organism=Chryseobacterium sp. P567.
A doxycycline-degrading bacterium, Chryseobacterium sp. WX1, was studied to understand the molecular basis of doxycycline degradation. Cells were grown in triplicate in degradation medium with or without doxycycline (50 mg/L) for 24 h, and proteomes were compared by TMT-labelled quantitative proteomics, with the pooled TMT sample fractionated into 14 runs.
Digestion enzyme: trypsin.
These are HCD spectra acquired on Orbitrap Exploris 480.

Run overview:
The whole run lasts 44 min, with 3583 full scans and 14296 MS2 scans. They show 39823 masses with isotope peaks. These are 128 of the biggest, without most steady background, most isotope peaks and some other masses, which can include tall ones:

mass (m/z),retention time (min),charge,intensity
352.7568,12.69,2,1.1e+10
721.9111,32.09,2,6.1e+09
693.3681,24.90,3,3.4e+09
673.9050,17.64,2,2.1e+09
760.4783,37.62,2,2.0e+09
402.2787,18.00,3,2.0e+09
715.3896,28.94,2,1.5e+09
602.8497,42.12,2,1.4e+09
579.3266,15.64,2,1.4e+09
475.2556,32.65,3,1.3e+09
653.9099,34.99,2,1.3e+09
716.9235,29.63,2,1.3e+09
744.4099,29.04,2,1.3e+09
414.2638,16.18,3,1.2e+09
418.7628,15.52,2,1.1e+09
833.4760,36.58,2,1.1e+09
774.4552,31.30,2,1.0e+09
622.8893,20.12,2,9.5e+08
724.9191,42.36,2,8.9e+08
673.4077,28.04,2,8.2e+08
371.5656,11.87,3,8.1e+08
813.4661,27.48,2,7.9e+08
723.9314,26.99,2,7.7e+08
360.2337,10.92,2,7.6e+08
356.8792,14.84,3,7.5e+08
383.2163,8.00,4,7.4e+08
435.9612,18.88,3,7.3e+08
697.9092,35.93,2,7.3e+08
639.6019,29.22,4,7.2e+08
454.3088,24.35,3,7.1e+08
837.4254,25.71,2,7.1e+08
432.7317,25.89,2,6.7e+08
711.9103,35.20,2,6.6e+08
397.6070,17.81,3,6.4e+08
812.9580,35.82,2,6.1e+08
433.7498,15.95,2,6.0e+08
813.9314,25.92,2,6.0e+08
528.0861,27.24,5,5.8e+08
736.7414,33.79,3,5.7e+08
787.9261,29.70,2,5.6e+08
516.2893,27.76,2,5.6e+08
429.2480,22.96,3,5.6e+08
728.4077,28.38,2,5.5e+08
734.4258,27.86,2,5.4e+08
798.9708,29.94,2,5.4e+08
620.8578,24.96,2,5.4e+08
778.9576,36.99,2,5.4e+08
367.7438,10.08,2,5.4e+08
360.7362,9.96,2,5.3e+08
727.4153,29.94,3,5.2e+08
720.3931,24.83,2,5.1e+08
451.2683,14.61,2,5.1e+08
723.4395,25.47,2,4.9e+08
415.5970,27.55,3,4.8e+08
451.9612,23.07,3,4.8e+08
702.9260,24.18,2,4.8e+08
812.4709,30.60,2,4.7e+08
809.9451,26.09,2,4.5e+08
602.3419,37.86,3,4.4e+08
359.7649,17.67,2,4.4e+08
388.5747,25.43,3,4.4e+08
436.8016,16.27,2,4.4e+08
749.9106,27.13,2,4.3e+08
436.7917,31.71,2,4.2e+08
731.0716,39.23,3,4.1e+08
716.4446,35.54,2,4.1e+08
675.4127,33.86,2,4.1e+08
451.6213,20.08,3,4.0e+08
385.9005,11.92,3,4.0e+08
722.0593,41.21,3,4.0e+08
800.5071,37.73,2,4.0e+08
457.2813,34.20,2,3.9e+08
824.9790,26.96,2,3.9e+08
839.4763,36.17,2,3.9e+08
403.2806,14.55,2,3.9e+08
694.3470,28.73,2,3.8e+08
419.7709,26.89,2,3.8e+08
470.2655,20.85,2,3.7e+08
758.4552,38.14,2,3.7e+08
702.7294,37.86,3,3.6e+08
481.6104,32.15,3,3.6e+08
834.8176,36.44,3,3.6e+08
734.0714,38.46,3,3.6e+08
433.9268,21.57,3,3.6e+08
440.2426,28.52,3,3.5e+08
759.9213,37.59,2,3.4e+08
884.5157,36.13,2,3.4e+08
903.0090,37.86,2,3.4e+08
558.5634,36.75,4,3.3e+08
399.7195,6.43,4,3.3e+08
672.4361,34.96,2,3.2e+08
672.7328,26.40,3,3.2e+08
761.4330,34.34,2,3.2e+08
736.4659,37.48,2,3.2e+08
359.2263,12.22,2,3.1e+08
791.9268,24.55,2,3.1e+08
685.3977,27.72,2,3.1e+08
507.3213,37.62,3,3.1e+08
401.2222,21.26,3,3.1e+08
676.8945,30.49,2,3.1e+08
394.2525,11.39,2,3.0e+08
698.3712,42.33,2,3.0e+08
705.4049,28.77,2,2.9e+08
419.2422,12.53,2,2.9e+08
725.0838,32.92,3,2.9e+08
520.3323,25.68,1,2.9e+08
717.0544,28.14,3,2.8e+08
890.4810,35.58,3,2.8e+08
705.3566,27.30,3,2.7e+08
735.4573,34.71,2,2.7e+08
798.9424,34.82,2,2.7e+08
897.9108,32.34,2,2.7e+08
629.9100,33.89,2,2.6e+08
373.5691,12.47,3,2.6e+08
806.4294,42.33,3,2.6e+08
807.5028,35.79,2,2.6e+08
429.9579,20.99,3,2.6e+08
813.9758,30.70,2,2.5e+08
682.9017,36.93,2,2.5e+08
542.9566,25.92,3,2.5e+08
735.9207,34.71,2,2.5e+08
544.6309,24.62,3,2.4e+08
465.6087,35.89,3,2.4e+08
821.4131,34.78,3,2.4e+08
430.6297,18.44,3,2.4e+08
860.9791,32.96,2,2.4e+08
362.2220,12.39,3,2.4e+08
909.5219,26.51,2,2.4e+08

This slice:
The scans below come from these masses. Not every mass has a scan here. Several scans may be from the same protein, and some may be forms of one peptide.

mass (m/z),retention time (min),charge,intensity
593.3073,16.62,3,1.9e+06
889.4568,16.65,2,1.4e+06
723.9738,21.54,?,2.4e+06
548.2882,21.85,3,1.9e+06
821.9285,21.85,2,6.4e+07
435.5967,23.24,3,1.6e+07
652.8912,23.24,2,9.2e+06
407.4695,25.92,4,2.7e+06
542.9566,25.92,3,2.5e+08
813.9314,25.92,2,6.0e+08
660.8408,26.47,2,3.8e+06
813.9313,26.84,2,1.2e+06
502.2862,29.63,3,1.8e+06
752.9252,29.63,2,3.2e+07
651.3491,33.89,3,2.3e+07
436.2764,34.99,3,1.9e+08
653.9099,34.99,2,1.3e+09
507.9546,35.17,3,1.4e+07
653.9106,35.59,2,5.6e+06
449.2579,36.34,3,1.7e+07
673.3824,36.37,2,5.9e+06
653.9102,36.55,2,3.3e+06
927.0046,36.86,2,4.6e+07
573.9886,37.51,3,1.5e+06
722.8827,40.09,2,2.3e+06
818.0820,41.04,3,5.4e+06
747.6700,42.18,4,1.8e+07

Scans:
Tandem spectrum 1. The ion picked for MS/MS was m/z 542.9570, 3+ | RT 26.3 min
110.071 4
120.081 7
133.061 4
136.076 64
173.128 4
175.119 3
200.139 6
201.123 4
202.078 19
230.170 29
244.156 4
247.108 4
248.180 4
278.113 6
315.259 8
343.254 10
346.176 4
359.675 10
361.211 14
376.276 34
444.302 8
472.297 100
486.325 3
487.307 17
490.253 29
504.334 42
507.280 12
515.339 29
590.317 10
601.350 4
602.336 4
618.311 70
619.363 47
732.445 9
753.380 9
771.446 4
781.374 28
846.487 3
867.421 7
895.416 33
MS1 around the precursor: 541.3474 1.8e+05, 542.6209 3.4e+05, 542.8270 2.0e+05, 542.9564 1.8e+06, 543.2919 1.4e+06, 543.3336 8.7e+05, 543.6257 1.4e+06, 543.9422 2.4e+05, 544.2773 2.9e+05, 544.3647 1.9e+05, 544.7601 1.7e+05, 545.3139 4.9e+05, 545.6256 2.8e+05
Ions assigned: 376.276 -> y1 +K[TMT6plex]; 504.334 -> y2 +Q; 619.363 -> y3 +D; 732.445 -> y4 +I; 846.487 -> y5 +N; 361.211 -> b1 +[TMT6plex]-M; 490.253 -> b2 +E; 618.311 -> b3 +Q; 781.374 -> b4 +Y; 895.416 -> b5 +N; 486.325 -> y2-H2O; 487.307 -> y2-NH3; 244.156 -> y2-NH3²⁺; 601.350 -> y3-H2O; 602.336 -> y3-NH3; 590.317 -> a3; 753.380 -> a4; 867.421 -> a5; 278.113 -> internal YN; 136.076 -> imm(Y); 230.170 -> tag ion
Likeliest peptide: [TMT6plex]-MEQYNIDQK[TMT6plex] [99%]

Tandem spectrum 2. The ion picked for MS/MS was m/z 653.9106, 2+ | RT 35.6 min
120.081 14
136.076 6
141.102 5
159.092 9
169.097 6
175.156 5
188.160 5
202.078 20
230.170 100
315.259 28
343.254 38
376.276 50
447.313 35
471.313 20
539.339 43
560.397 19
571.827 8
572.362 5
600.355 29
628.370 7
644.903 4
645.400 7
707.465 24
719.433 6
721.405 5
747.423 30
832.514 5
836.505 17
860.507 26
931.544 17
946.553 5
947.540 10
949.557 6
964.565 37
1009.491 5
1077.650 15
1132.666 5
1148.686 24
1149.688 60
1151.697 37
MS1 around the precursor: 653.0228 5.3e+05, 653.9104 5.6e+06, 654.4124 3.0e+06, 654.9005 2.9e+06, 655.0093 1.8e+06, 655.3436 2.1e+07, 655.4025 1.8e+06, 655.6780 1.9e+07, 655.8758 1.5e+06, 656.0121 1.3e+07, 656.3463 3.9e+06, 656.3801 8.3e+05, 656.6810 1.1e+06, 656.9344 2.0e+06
Ions assigned: 376.276 -> y1 +K[TMT6plex]; 447.313 -> y2 +A; 560.397 -> y3 +I; 707.465 -> y4 +F; 836.505 -> y5 +E; 964.565 -> y6 +Q; 343.254 -> b1 +[TMT6plex]-I; 471.313 -> b2 +Q; 600.355 -> b3 +E; 747.423 -> b4 +F; 860.507 -> b5 +I; 931.544 -> b6 +A; 946.553 -> y6-H2O; 947.540 -> y6-NH3; 315.259 -> a1; 572.362 -> a3; 719.433 -> a4; 832.514 -> a5; 644.903 -> precursor-H2O²⁺; 645.400 -> precursor-NH3²⁺; 120.081 -> imm(F); 230.170 -> tag ion
Likeliest peptide: [TMT6plex]-IQEFIAK[TMT6plex] [99%]

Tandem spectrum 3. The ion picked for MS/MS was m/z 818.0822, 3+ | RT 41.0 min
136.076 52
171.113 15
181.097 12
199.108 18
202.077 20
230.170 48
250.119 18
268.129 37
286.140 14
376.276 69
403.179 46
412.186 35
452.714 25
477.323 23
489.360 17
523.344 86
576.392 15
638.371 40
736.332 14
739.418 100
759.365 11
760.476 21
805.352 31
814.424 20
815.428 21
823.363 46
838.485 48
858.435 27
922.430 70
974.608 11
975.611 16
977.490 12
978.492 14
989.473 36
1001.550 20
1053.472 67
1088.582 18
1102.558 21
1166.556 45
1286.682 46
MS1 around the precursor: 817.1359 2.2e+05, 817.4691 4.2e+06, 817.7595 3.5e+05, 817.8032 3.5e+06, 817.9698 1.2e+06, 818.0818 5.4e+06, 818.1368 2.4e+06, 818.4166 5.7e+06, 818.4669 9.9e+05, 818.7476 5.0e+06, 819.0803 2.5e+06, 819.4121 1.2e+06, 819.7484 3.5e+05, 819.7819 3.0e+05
Ions assigned: 376.276 -> y1 +K[TMT6plex]; 523.344 -> y2 +F; 638.371 -> y3 +D; 739.418 -> y4 +T; 838.485 -> y5 +V; 1001.550 -> y6 +Y; 1088.582 -> y7 +S; 1286.682 -> y9 +PT; 736.332 -> b5; 823.363 -> b6 +S; 922.430 -> b7 +V; 1053.472 -> b8 +M; 1166.556 -> b9 +L; 759.365 -> b6-CH4SO; 805.352 -> b6-H2O; 858.435 -> b7-CH4SO; 989.473 -> b8-CH4SO; 1102.558 -> b9-CH4SO; 171.113 -> internal PT-CO; 181.097 -> internal PT-H2O; 199.108 -> internal PT; 268.129 -> internal PTS-H2O; 286.140 -> internal PTS; 136.076 -> imm(Y); 230.170 -> tag ion
Likeliest peptide: [TMT6plex]-M[Oxidation]MGGNSVMLPTSYVTDFK[TMT6plex] [55%] or [TMT6plex]-MM[Oxidation]GGNSVMLPTSYVTDFK[TMT6plex] [40%]

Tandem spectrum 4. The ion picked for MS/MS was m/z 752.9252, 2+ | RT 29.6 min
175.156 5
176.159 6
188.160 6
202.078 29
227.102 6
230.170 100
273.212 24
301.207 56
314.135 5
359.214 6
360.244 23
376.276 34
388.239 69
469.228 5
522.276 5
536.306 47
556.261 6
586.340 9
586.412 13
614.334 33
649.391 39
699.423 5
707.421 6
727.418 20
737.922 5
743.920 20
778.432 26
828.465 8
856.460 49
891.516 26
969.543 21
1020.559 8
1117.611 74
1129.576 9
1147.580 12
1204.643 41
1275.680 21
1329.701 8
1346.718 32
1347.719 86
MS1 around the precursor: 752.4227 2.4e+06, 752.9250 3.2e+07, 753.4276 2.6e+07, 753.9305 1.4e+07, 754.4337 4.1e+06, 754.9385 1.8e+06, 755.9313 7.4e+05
Ions assigned: 376.276 -> y1 +K[TMT6plex]; 536.306 -> y2 +C[Carbamidomethyl]; 649.391 -> y3 +I; 778.432 -> y4 +E; 891.516 -> y5 +L; 1020.559 -> y6 +E; 1117.611 -> y7 +P; 1204.643 -> y8 +S; 301.207 -> b1 +[TMT6plex]-A; 388.239 -> b2 +S; 614.334 -> b4 +PE; 727.418 -> b5 +L; 856.460 -> b6 +E; 969.543 -> b7 +I; 1129.576 -> b8 +C[Carbamidomethyl]; 273.212 -> a1; 360.244 -> a2; 586.340 -> a4; 699.423 -> a5; 828.465 -> a6; 743.920 -> precursor-H2O²⁺; 227.102 -> internal PE; 314.135 -> internal SPE; 469.228 -> internal PELE; 230.170 -> tag ion
Likeliest peptide: [TMT6plex]-ASPELEIC[Carbamidomethyl]K[TMT6plex] [99%]

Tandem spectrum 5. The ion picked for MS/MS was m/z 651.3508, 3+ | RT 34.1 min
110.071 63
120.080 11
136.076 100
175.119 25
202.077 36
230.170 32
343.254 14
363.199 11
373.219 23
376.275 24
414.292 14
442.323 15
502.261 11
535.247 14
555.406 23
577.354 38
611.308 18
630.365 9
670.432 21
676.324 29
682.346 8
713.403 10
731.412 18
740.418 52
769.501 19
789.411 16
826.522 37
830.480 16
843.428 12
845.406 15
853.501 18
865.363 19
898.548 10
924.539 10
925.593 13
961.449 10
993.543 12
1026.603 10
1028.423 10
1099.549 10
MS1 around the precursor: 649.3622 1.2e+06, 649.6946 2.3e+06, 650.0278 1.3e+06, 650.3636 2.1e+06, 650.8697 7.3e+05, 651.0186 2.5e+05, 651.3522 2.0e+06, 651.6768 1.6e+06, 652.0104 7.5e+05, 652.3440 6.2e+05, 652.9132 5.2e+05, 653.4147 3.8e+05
Ions assigned: 175.119 -> y1 +R; 373.219 -> y3 +PT; 502.261 -> y4 +E; 843.428 -> y7 +NNI; 1099.549 -> y10 +AGQ; 343.254 -> b1 +[TMT6plex]-L; 414.292 -> b2 +A; 577.354 -> b3 +Y; 740.418 -> b4 +Y; 853.501 -> b5 +I; 924.539 -> b6 +A; 136.076 -> imm(Y); 230.170 -> tag ion
Likeliest peptide: [TMT6plex]-LAYYIAGQNNIEPTR [99%]

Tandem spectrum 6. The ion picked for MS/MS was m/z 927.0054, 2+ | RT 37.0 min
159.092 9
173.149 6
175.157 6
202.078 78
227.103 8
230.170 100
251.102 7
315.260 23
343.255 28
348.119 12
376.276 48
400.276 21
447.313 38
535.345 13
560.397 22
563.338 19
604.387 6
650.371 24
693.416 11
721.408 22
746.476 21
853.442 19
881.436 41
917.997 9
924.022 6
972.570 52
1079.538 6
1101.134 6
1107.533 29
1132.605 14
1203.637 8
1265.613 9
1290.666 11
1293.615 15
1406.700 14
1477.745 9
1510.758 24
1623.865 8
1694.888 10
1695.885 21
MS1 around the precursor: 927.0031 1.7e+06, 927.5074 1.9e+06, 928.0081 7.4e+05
Ions assigned: 376.276 -> y1 +K[TMT6plex]; 447.313 -> y2 +A; 560.397 -> y3 +L; 746.476 -> y4 +W; 972.570 -> y6 +PE; 1132.605 -> y7 +C[Carbamidomethyl]; 1203.637 -> y8 +A; 1290.666 -> y9 +S; 1510.758 -> y11 +GY; 343.255 -> b1 +[TMT6plex]-I; 400.276 -> b2 +G; 563.338 -> b3 +Y; 650.371 -> b4 +S; 721.408 -> b5 +A; 881.436 -> b6 +C[Carbamidomethyl]; 1107.533 -> b8 +PE; 1293.615 -> b9 +W; 1406.700 -> b10 +L; 1477.745 -> b11 +A; 315.260 -> a1; 535.345 -> a3; 693.416 -> a5; 853.442 -> a6; 1079.538 -> a8; 1265.613 -> a9; 917.997 -> precursor-H2O²⁺; 227.103 -> internal PE; 251.102 -> internal YS; 159.092 -> imm(W); 230.170 -> tag ion
Likeliest peptide: [TMT6plex]-IGYSAC[Carbamidomethyl]PEWLAK[TMT6plex] [99%]

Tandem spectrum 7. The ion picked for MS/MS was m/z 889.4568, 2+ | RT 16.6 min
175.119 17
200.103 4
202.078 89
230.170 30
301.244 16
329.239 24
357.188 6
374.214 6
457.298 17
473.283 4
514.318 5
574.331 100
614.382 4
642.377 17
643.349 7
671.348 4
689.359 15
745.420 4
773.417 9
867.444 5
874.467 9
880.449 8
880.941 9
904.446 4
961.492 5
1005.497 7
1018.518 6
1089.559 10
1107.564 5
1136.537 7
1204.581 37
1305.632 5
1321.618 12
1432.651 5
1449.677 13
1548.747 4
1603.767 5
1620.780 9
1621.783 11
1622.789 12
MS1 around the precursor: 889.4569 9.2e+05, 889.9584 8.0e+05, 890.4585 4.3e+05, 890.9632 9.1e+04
Ions assigned: 175.119 -> y1 +R; 374.214 -> y3 +AQ; 473.283 -> y4 +V; 574.331 -> y5 +T; 689.359 -> y6 +N[Deamidated]; 904.446 -> y9 +SGA; 1005.497 -> y10 +T; 1136.537 -> y11 +M; 1321.618 -> y13 +GQ; 1449.677 -> y14 +Q; 329.239 -> b1 +[TMT6plex]-V; 457.298 -> b2 +Q; 514.318 -> b3 +G; 642.377 -> b4 +Q; 773.417 -> b5 +M; 874.467 -> b6 +T; 961.492 -> b7 +S; 1018.518 -> b8 +G; 1089.559 -> b9 +A; 1204.581 -> b10 +N[Deamidated]; 1305.632 -> b11 +T; 357.188 -> y3-NH3; 671.348 -> y6-H2O; 1432.651 -> y14-NH3; 301.244 -> a1; 614.382 -> a4; 745.420 -> a5; 880.449 -> precursor-H2O²⁺; 880.941 -> precursor-NH3²⁺; 200.103 -> internal AQ; 230.170 -> tag ion
Likeliest peptide: [TMT6plex]-VQGQMTSGAN[Deamidated]TVAQR [99%]

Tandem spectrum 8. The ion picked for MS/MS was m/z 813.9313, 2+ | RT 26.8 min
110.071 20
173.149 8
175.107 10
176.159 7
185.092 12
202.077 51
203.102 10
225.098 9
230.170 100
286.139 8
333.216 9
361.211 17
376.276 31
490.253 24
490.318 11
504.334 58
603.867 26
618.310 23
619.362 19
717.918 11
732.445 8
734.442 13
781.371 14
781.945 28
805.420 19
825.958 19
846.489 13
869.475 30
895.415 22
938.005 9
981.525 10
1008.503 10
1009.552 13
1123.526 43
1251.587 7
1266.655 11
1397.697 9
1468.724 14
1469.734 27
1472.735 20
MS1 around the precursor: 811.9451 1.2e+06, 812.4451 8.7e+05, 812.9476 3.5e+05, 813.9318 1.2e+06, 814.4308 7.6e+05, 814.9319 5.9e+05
Same neutral mass as scan 1, in a different charge state. The peaks in common include that scan's b3, b4, b5, y1, y2, y3, y4 and y5.
Ions assigned: 376.276 -> y1 +K[TMT6plex]; 504.334 -> y2 +Q; 619.362 -> y3 +D; 732.445 -> y4 +I; 846.489 -> y5 +N; 1009.552 -> y6 +Y; 1266.655 -> y8 +EQ; 361.211 -> b1 +[TMT6plex]-M; 490.253 -> b2 +E; 618.310 -> b3 +Q; 781.371 -> b4 +Y; 895.415 -> b5 +N; 1008.503 -> b6 +I; 1123.526 -> b7 +D; 1251.587 -> b8 +Q; 333.216 -> a1; 805.420 -> precursor-NH3²⁺; 230.170 -> tag ion
Likeliest peptide: [TMT6plex]-MEQYNIDQK[TMT6plex] [99%]

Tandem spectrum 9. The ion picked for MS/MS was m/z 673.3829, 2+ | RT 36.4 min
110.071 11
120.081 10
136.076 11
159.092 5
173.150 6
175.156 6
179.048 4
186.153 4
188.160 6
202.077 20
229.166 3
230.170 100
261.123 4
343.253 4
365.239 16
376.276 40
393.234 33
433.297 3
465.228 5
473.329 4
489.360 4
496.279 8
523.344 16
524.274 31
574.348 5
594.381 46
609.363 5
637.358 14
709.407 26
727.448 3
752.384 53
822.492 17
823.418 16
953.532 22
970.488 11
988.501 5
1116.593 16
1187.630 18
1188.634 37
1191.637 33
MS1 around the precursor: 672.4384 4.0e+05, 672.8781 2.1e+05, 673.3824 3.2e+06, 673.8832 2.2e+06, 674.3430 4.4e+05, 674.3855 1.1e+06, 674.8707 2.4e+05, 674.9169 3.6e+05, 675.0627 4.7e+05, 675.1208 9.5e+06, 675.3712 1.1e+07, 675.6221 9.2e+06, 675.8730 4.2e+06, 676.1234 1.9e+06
Ions assigned: 376.276 -> y1 +K[TMT6plex]; 523.344 -> y2 +F; 594.381 -> y3 +A; 709.407 -> y4 +D; 822.492 -> y5 +I; 953.532 -> y6 +M; 393.234 -> b1 +[TMT6plex]-Y; 524.274 -> b2 +M; 637.358 -> b3 +I; 752.384 -> b4 +D; 823.418 -> b5 +A; 970.488 -> b6 +F; 365.239 -> a1; 496.279 -> a2; 609.363 -> a3; 120.081 -> imm(F); 136.076 -> imm(Y); 230.170 -> tag ion
Likeliest peptide: [TMT6plex]-YMIDAFK[TMT6plex] [90%]

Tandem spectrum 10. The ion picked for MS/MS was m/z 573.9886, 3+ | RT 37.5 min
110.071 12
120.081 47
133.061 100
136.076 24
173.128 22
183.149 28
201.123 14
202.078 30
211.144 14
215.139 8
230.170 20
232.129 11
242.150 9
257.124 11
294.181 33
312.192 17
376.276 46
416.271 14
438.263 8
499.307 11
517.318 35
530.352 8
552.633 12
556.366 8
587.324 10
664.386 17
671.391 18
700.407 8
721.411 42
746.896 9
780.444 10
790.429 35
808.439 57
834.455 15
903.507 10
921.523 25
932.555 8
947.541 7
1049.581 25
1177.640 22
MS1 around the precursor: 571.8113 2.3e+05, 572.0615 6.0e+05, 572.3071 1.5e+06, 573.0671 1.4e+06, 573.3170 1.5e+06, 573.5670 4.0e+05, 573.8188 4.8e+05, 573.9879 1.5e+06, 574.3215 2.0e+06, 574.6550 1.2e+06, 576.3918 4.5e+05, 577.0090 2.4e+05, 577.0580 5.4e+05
Ions assigned: 133.061 -> y1 +N; 232.129 -> y2 +V; 416.271 -> b2 +[TMT6plex]-SV; 517.318 -> b3 +T; 664.386 -> b4 +F; 721.411 -> b5 +G; 808.439 -> b6 +S; 921.523 -> b7 +L; 1049.581 -> b8 +Q; 1177.640 -> b9 +Q; 499.307 -> b3-H2O; 790.429 -> b6-H2O; 903.507 -> b7-H2O; 780.444 -> a6; 173.128 -> internal VT-CO; 183.149 -> internal PI-CO; 201.123 -> internal VT; 211.144 -> internal PI; 215.139 -> internal IT; 242.150 -> internal LQ; 257.124 -> internal QQ; 294.181 -> internal PIT-H2O; 312.192 -> internal PIT; 120.081 -> imm(F); 230.170 -> tag ion
Likeliest peptide: [TMT6plex]-SVTFGSLQQPITVN [99%]

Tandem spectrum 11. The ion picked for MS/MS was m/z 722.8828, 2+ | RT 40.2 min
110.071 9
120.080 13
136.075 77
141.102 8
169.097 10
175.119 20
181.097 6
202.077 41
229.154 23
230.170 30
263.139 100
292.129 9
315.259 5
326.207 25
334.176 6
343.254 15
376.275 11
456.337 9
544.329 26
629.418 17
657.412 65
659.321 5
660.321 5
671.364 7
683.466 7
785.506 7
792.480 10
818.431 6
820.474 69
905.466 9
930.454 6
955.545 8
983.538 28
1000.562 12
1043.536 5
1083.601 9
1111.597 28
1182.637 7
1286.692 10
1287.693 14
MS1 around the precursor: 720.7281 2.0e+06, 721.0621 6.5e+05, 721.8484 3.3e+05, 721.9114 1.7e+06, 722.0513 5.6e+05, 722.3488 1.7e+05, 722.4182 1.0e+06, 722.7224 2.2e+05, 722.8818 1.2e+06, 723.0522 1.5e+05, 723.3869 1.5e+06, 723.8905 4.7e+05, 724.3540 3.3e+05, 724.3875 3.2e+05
Ions assigned: 263.139 -> y2 +PF; 334.176 -> y3 +A; 343.254 -> b1 +[TMT6plex]-I; 544.329 -> b4 +SGG; 657.412 -> b5 +I; 820.474 -> b6 +Y; 983.538 -> b7 +Y; 1111.597 -> b8 +Q; 1182.637 -> b9 +A; 315.259 -> a1; 629.418 -> a5; 792.480 -> a6; 955.545 -> a7; 1083.601 -> a8; 141.102 -> internal AP-CO; 169.097 -> internal AP; 292.129 -> internal YQ; 120.080 -> imm(F); 136.075 -> imm(Y); 230.170 -> tag ion
Likeliest peptide: [TMT6plex]-ISGGIYYQAPF [60%] or [TMT6plex]-LSGGIYYQAPF [25%]

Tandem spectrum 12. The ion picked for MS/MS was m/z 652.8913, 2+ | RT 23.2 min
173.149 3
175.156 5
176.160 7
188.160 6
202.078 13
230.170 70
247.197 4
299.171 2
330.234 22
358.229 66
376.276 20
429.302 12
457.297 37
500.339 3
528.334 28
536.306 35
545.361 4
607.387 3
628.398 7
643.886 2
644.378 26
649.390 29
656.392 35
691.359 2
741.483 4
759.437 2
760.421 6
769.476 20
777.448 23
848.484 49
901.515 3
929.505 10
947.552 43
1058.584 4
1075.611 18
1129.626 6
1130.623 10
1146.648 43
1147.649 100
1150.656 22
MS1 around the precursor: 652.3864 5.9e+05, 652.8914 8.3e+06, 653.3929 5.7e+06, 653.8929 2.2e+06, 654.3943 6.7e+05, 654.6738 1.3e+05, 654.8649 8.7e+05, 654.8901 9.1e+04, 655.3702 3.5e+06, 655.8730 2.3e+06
Ions assigned: 376.276 -> y1 +K[TMT6plex]; 536.306 -> y2 +C[Carbamidomethyl]; 649.390 -> y3 +L; 777.448 -> y4 +Q; 848.484 -> y5 +A; 947.552 -> y6 +V; 358.229 -> b1 +[TMT6plex]-Q; 457.297 -> b2 +V; 528.334 -> b3 +A; 656.392 -> b4 +Q; 769.476 -> b5 +L; 929.505 -> b6 +C[Carbamidomethyl]; 759.437 -> y4-H2O; 760.421 -> y4-NH3; 330.234 -> a1; 429.302 -> a2; 500.339 -> a3; 628.398 -> a4; 741.483 -> a5; 901.515 -> a6; 643.886 -> precursor-H2O²⁺; 644.378 -> precursor-NH3²⁺; 299.171 -> internal VAQ; 230.170 -> tag ion
Likeliest peptide: [TMT6plex]-QVAQLC[Carbamidomethyl]K[TMT6plex] [99%]

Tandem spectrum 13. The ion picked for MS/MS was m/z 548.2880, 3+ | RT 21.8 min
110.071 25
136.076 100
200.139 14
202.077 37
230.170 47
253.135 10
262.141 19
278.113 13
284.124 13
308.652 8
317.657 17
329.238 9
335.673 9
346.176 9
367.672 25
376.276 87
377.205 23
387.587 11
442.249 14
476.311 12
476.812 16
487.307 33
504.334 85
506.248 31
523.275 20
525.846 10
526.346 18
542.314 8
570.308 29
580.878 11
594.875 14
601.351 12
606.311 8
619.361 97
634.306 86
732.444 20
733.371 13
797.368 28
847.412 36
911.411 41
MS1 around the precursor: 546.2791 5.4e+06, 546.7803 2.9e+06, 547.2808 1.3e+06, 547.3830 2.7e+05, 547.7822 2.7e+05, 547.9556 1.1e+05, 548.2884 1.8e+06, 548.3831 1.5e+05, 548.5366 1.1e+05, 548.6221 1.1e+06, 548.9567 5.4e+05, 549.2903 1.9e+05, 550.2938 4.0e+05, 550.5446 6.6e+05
Relative to scan 1, the neutral mass is about 15.99 Da heavier. Shared peaks include scan 1's y1, y2, y3 and y4. Shifted by that mass: that scan's b1 to 377.205, b2 to 506.248, b3 to 634.306, b4 to 797.368, b5 to 911.411.
Ions assigned: 376.276 -> y1 +K[TMT6plex]; 504.334 -> y2 +Q; 619.361 -> y3 +D; 732.444 -> y4 +I; 377.205 -> b1 +[TMT6plex]-M[Oxidation]; 506.248 -> b2 +E; 634.306 -> b3 +Q; 797.368 -> b4 +Y; 911.411 -> b5 +N; 487.307 -> y2-NH3; 601.351 -> y3-H2O; 442.249 -> b2-CH4SO; 570.308 -> b3-CH4SO; 733.371 -> b4-CH4SO; 847.412 -> b5-CH4SO; 606.311 -> a3; 278.113 -> internal YN; 136.076 -> imm(Y); 230.170 -> tag ion
Likeliest peptide: [TMT6plex]-M[Oxidation]EQYNIDQK[TMT6plex] [99%]

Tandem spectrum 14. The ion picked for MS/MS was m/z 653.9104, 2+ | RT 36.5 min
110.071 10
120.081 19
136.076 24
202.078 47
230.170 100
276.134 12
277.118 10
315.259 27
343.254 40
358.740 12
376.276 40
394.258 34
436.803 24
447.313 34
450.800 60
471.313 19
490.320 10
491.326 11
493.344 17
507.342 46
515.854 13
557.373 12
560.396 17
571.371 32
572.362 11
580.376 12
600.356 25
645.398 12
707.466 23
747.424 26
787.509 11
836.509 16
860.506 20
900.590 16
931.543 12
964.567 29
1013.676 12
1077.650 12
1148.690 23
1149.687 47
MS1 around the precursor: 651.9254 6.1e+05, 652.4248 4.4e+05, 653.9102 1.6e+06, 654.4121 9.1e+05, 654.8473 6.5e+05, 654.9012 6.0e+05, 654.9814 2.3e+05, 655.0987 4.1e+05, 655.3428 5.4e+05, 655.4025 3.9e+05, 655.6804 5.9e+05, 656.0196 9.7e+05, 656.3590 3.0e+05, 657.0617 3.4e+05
Same precursor as scan 2. Recurring here: scan 2's b5, b6, y1, y2, y3, y4, y5 and y6.
Ions assigned: 376.276 -> y1 +K[TMT6plex]; 447.313 -> y2 +A; 560.396 -> y3 +I; 707.466 -> y4 +F; 836.509 -> y5 +E; 964.567 -> y6 +Q; 343.254 -> b1 +[TMT6plex]-I; 471.313 -> b2 +Q; 600.356 -> b3 +E; 747.424 -> b4 +F; 860.506 -> b5 +I; 931.543 -> b6 +A; 315.259 -> a1; 572.362 -> a3; 645.398 -> precursor-NH3²⁺; 120.081 -> imm(F); 230.170 -> tag ion
Likeliest peptide: [TMT6plex]-IQEFIAK[TMT6plex] [99%]

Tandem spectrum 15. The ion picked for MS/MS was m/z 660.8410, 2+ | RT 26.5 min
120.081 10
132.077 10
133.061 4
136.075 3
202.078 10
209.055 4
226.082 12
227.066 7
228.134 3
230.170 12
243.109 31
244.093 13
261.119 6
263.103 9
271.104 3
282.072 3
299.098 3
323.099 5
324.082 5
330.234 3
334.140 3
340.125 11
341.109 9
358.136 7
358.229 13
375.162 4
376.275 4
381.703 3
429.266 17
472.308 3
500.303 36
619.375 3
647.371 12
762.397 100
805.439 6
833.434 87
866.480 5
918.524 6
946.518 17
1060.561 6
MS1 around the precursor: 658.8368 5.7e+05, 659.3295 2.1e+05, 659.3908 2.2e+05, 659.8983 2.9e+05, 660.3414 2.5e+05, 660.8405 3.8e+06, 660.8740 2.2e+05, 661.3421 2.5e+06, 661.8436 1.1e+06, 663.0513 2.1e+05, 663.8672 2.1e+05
Ions assigned: 133.061 -> y1 +N; 261.119 -> y2 +Q; 375.162 -> y3 +N; 358.229 -> b1 +[TMT6plex]-Q; 429.266 -> b2 +A; 500.303 -> b3 +A; 647.371 -> b4 +F; 762.397 -> b5 +D; 833.434 -> b6 +A; 946.518 -> b7 +I; 1060.561 -> b8 +N; 243.109 -> y2-H2O; 244.093 -> y2-NH3; 358.136 -> y3-NH3; 330.234 -> a1; 472.308 -> a3; 619.375 -> a4; 805.439 -> a6; 918.524 -> a7; 228.134 -> internal IN; 263.103 -> internal FD; 334.140 -> internal AFD; 120.081 -> imm(F); 230.170 -> tag ion
Likeliest peptide: [TMT6plex]-QAAFDAINQN [99%]

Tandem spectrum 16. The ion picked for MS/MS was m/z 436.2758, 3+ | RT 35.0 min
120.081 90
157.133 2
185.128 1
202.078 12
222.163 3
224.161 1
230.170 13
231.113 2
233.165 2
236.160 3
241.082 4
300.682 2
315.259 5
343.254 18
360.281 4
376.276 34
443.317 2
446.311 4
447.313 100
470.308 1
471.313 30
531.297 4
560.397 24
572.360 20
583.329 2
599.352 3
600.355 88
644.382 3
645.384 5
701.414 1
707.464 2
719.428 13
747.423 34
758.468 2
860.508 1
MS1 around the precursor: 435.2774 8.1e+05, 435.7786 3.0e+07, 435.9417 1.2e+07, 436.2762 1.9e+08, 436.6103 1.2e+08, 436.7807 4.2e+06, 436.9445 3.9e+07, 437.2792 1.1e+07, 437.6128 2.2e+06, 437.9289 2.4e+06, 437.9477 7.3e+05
The same neutral mass as scan 14, in a different charge state. Recurring here: scan 14's b2, b3, b4, b5, y1, y2, y3 and y4.
Ions assigned: 376.276 -> y1 +K[TMT6plex]; 447.313 -> y2 +A; 224.161 -> y2²⁺; 560.397 -> y3 +I; 707.464 -> y4 +F; 343.254 -> b1 +[TMT6plex]-I; 471.313 -> b2 +Q; 600.355 -> b3 +E; 747.423 -> b4 +F; 860.508 -> b5 +I; 583.329 -> b3-NH3; 315.259 -> a1; 443.317 -> a2; 572.360 -> a3; 719.428 -> a4; 157.133 -> internal IA-CO; 185.128 -> internal IA; 120.081 -> imm(F); 230.170 -> tag ion
Likeliest peptide: [TMT6plex]-IQEFIAK[TMT6plex] [99%]

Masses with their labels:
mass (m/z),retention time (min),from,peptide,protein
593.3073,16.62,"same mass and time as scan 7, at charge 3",[TMT6plex]-VQGQMTSGAN[Deamidated]TVAQR,Aminotransferase (A0AAD0YSR4)
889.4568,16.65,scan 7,[TMT6plex]-VQGQMTSGAN[Deamidated]TVAQR,Aminotransferase (A0AAD0YSR4)
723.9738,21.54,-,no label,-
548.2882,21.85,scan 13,[TMT6plex]-M[Oxidation]EQYNIDQK[TMT6plex],Glutamate dehydrogenase (A0A411DRP5)
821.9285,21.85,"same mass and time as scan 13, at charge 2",[TMT6plex]-M[Oxidation]EQYNIDQK[TMT6plex],Glutamate dehydrogenase (A0A411DRP5)
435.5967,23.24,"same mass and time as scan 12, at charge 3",[TMT6plex]-QVAQLC[Carbamidomethyl]K[TMT6plex],cysteine desulfurase (A0A411DQU7)
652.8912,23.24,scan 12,[TMT6plex]-QVAQLC[Carbamidomethyl]K[TMT6plex],cysteine desulfurase (A0A411DQU7)
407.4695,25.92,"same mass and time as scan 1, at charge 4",[TMT6plex]-MEQYNIDQK[TMT6plex],Glutamate dehydrogenase (A0A411DRP5)
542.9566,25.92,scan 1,[TMT6plex]-MEQYNIDQK[TMT6plex],Glutamate dehydrogenase (A0A411DRP5)
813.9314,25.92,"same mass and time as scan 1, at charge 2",[TMT6plex]-MEQYNIDQK[TMT6plex],Glutamate dehydrogenase (A0A411DRP5)
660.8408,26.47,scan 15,[TMT6plex]-QAAFDAINQN,Aminotransferase (A0AAD0YSR4)
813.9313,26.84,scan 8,[TMT6plex]-MEQYNIDQK[TMT6plex],Glutamate dehydrogenase (A0A411DRP5)
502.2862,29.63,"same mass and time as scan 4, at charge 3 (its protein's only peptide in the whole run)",[TMT6plex]-ASPELEIC[Carbamidomethyl]K[TMT6plex],Long-chain fatty acid--CoA ligase (A0A411DJ28) (rests on one peptide)
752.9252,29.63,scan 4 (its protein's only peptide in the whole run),[TMT6plex]-ASPELEIC[Carbamidomethyl]K[TMT6plex],Long-chain fatty acid--CoA ligase (A0A411DJ28) (rests on one peptide)
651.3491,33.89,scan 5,[TMT6plex]-LAYYIAGQNNIEPTR,TonB-dependent receptor (A0A411DN59)
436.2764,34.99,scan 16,[TMT6plex]-IQEFIAK[TMT6plex],Glutamate dehydrogenase (A0A411DRP5)
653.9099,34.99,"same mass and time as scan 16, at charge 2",[TMT6plex]-IQEFIAK[TMT6plex],Glutamate dehydrogenase (A0A411DRP5)
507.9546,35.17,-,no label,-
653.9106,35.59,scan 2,[TMT6plex]-IQEFIAK[TMT6plex],Glutamate dehydrogenase (A0A411DRP5)
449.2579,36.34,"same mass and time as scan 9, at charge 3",[TMT6plex]-YMIDAFK[TMT6plex],Aminotransferase (A0AAD0YSR4)
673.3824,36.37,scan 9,[TMT6plex]-YMIDAFK[TMT6plex],Aminotransferase (A0AAD0YSR4)
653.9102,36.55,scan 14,[TMT6plex]-IQEFIAK[TMT6plex],Glutamate dehydrogenase (A0A411DRP5)
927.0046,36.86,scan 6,[TMT6plex]-IGYSAC[Carbamidomethyl]PEWLAK[TMT6plex],Aminotransferase (A0AAD0YSR4)
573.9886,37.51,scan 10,[TMT6plex]-SVTFGSLQQPITVN,TonB-dependent receptor (A0A411DN59)
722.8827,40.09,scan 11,[TMT6plex]-ISGGIYYQAPF (I or L uncertain),TonB-dependent receptor (A0A411DN59)
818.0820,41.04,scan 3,[TMT6plex]-M[Oxidation]MGGNSVMLPTSYVTDFK[TMT6plex] (site uncertain),Aminotransferase (A0AAD0YSR4)
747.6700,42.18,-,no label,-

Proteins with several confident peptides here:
- Scans 1, 2, 8, 13, 14 and 16: 2 peptides of Glutamate dehydrogenase (EU348_18330, A0A411DRP5, Chryseobacterium indologenes). These scans cover residues 1-16 of its 452 residues.
- Scans 3, 6, 7, 9 and 15: 5 peptides of Aminotransferase (EG352_01660, A0AAD0YSR4, Chryseobacterium indologenes). These scans cover residues 51-60, 134-151, 246-257, 262-276 and 291-297 of its 398 residues.
- Scans 5, 10 and 11: 3 peptides of TonB-dependent receptor (EU348_11260, A0A411DN59, Chryseobacterium indologenes). These scans cover residues 250-263, 410-424 and 481-491 of its 745 residues.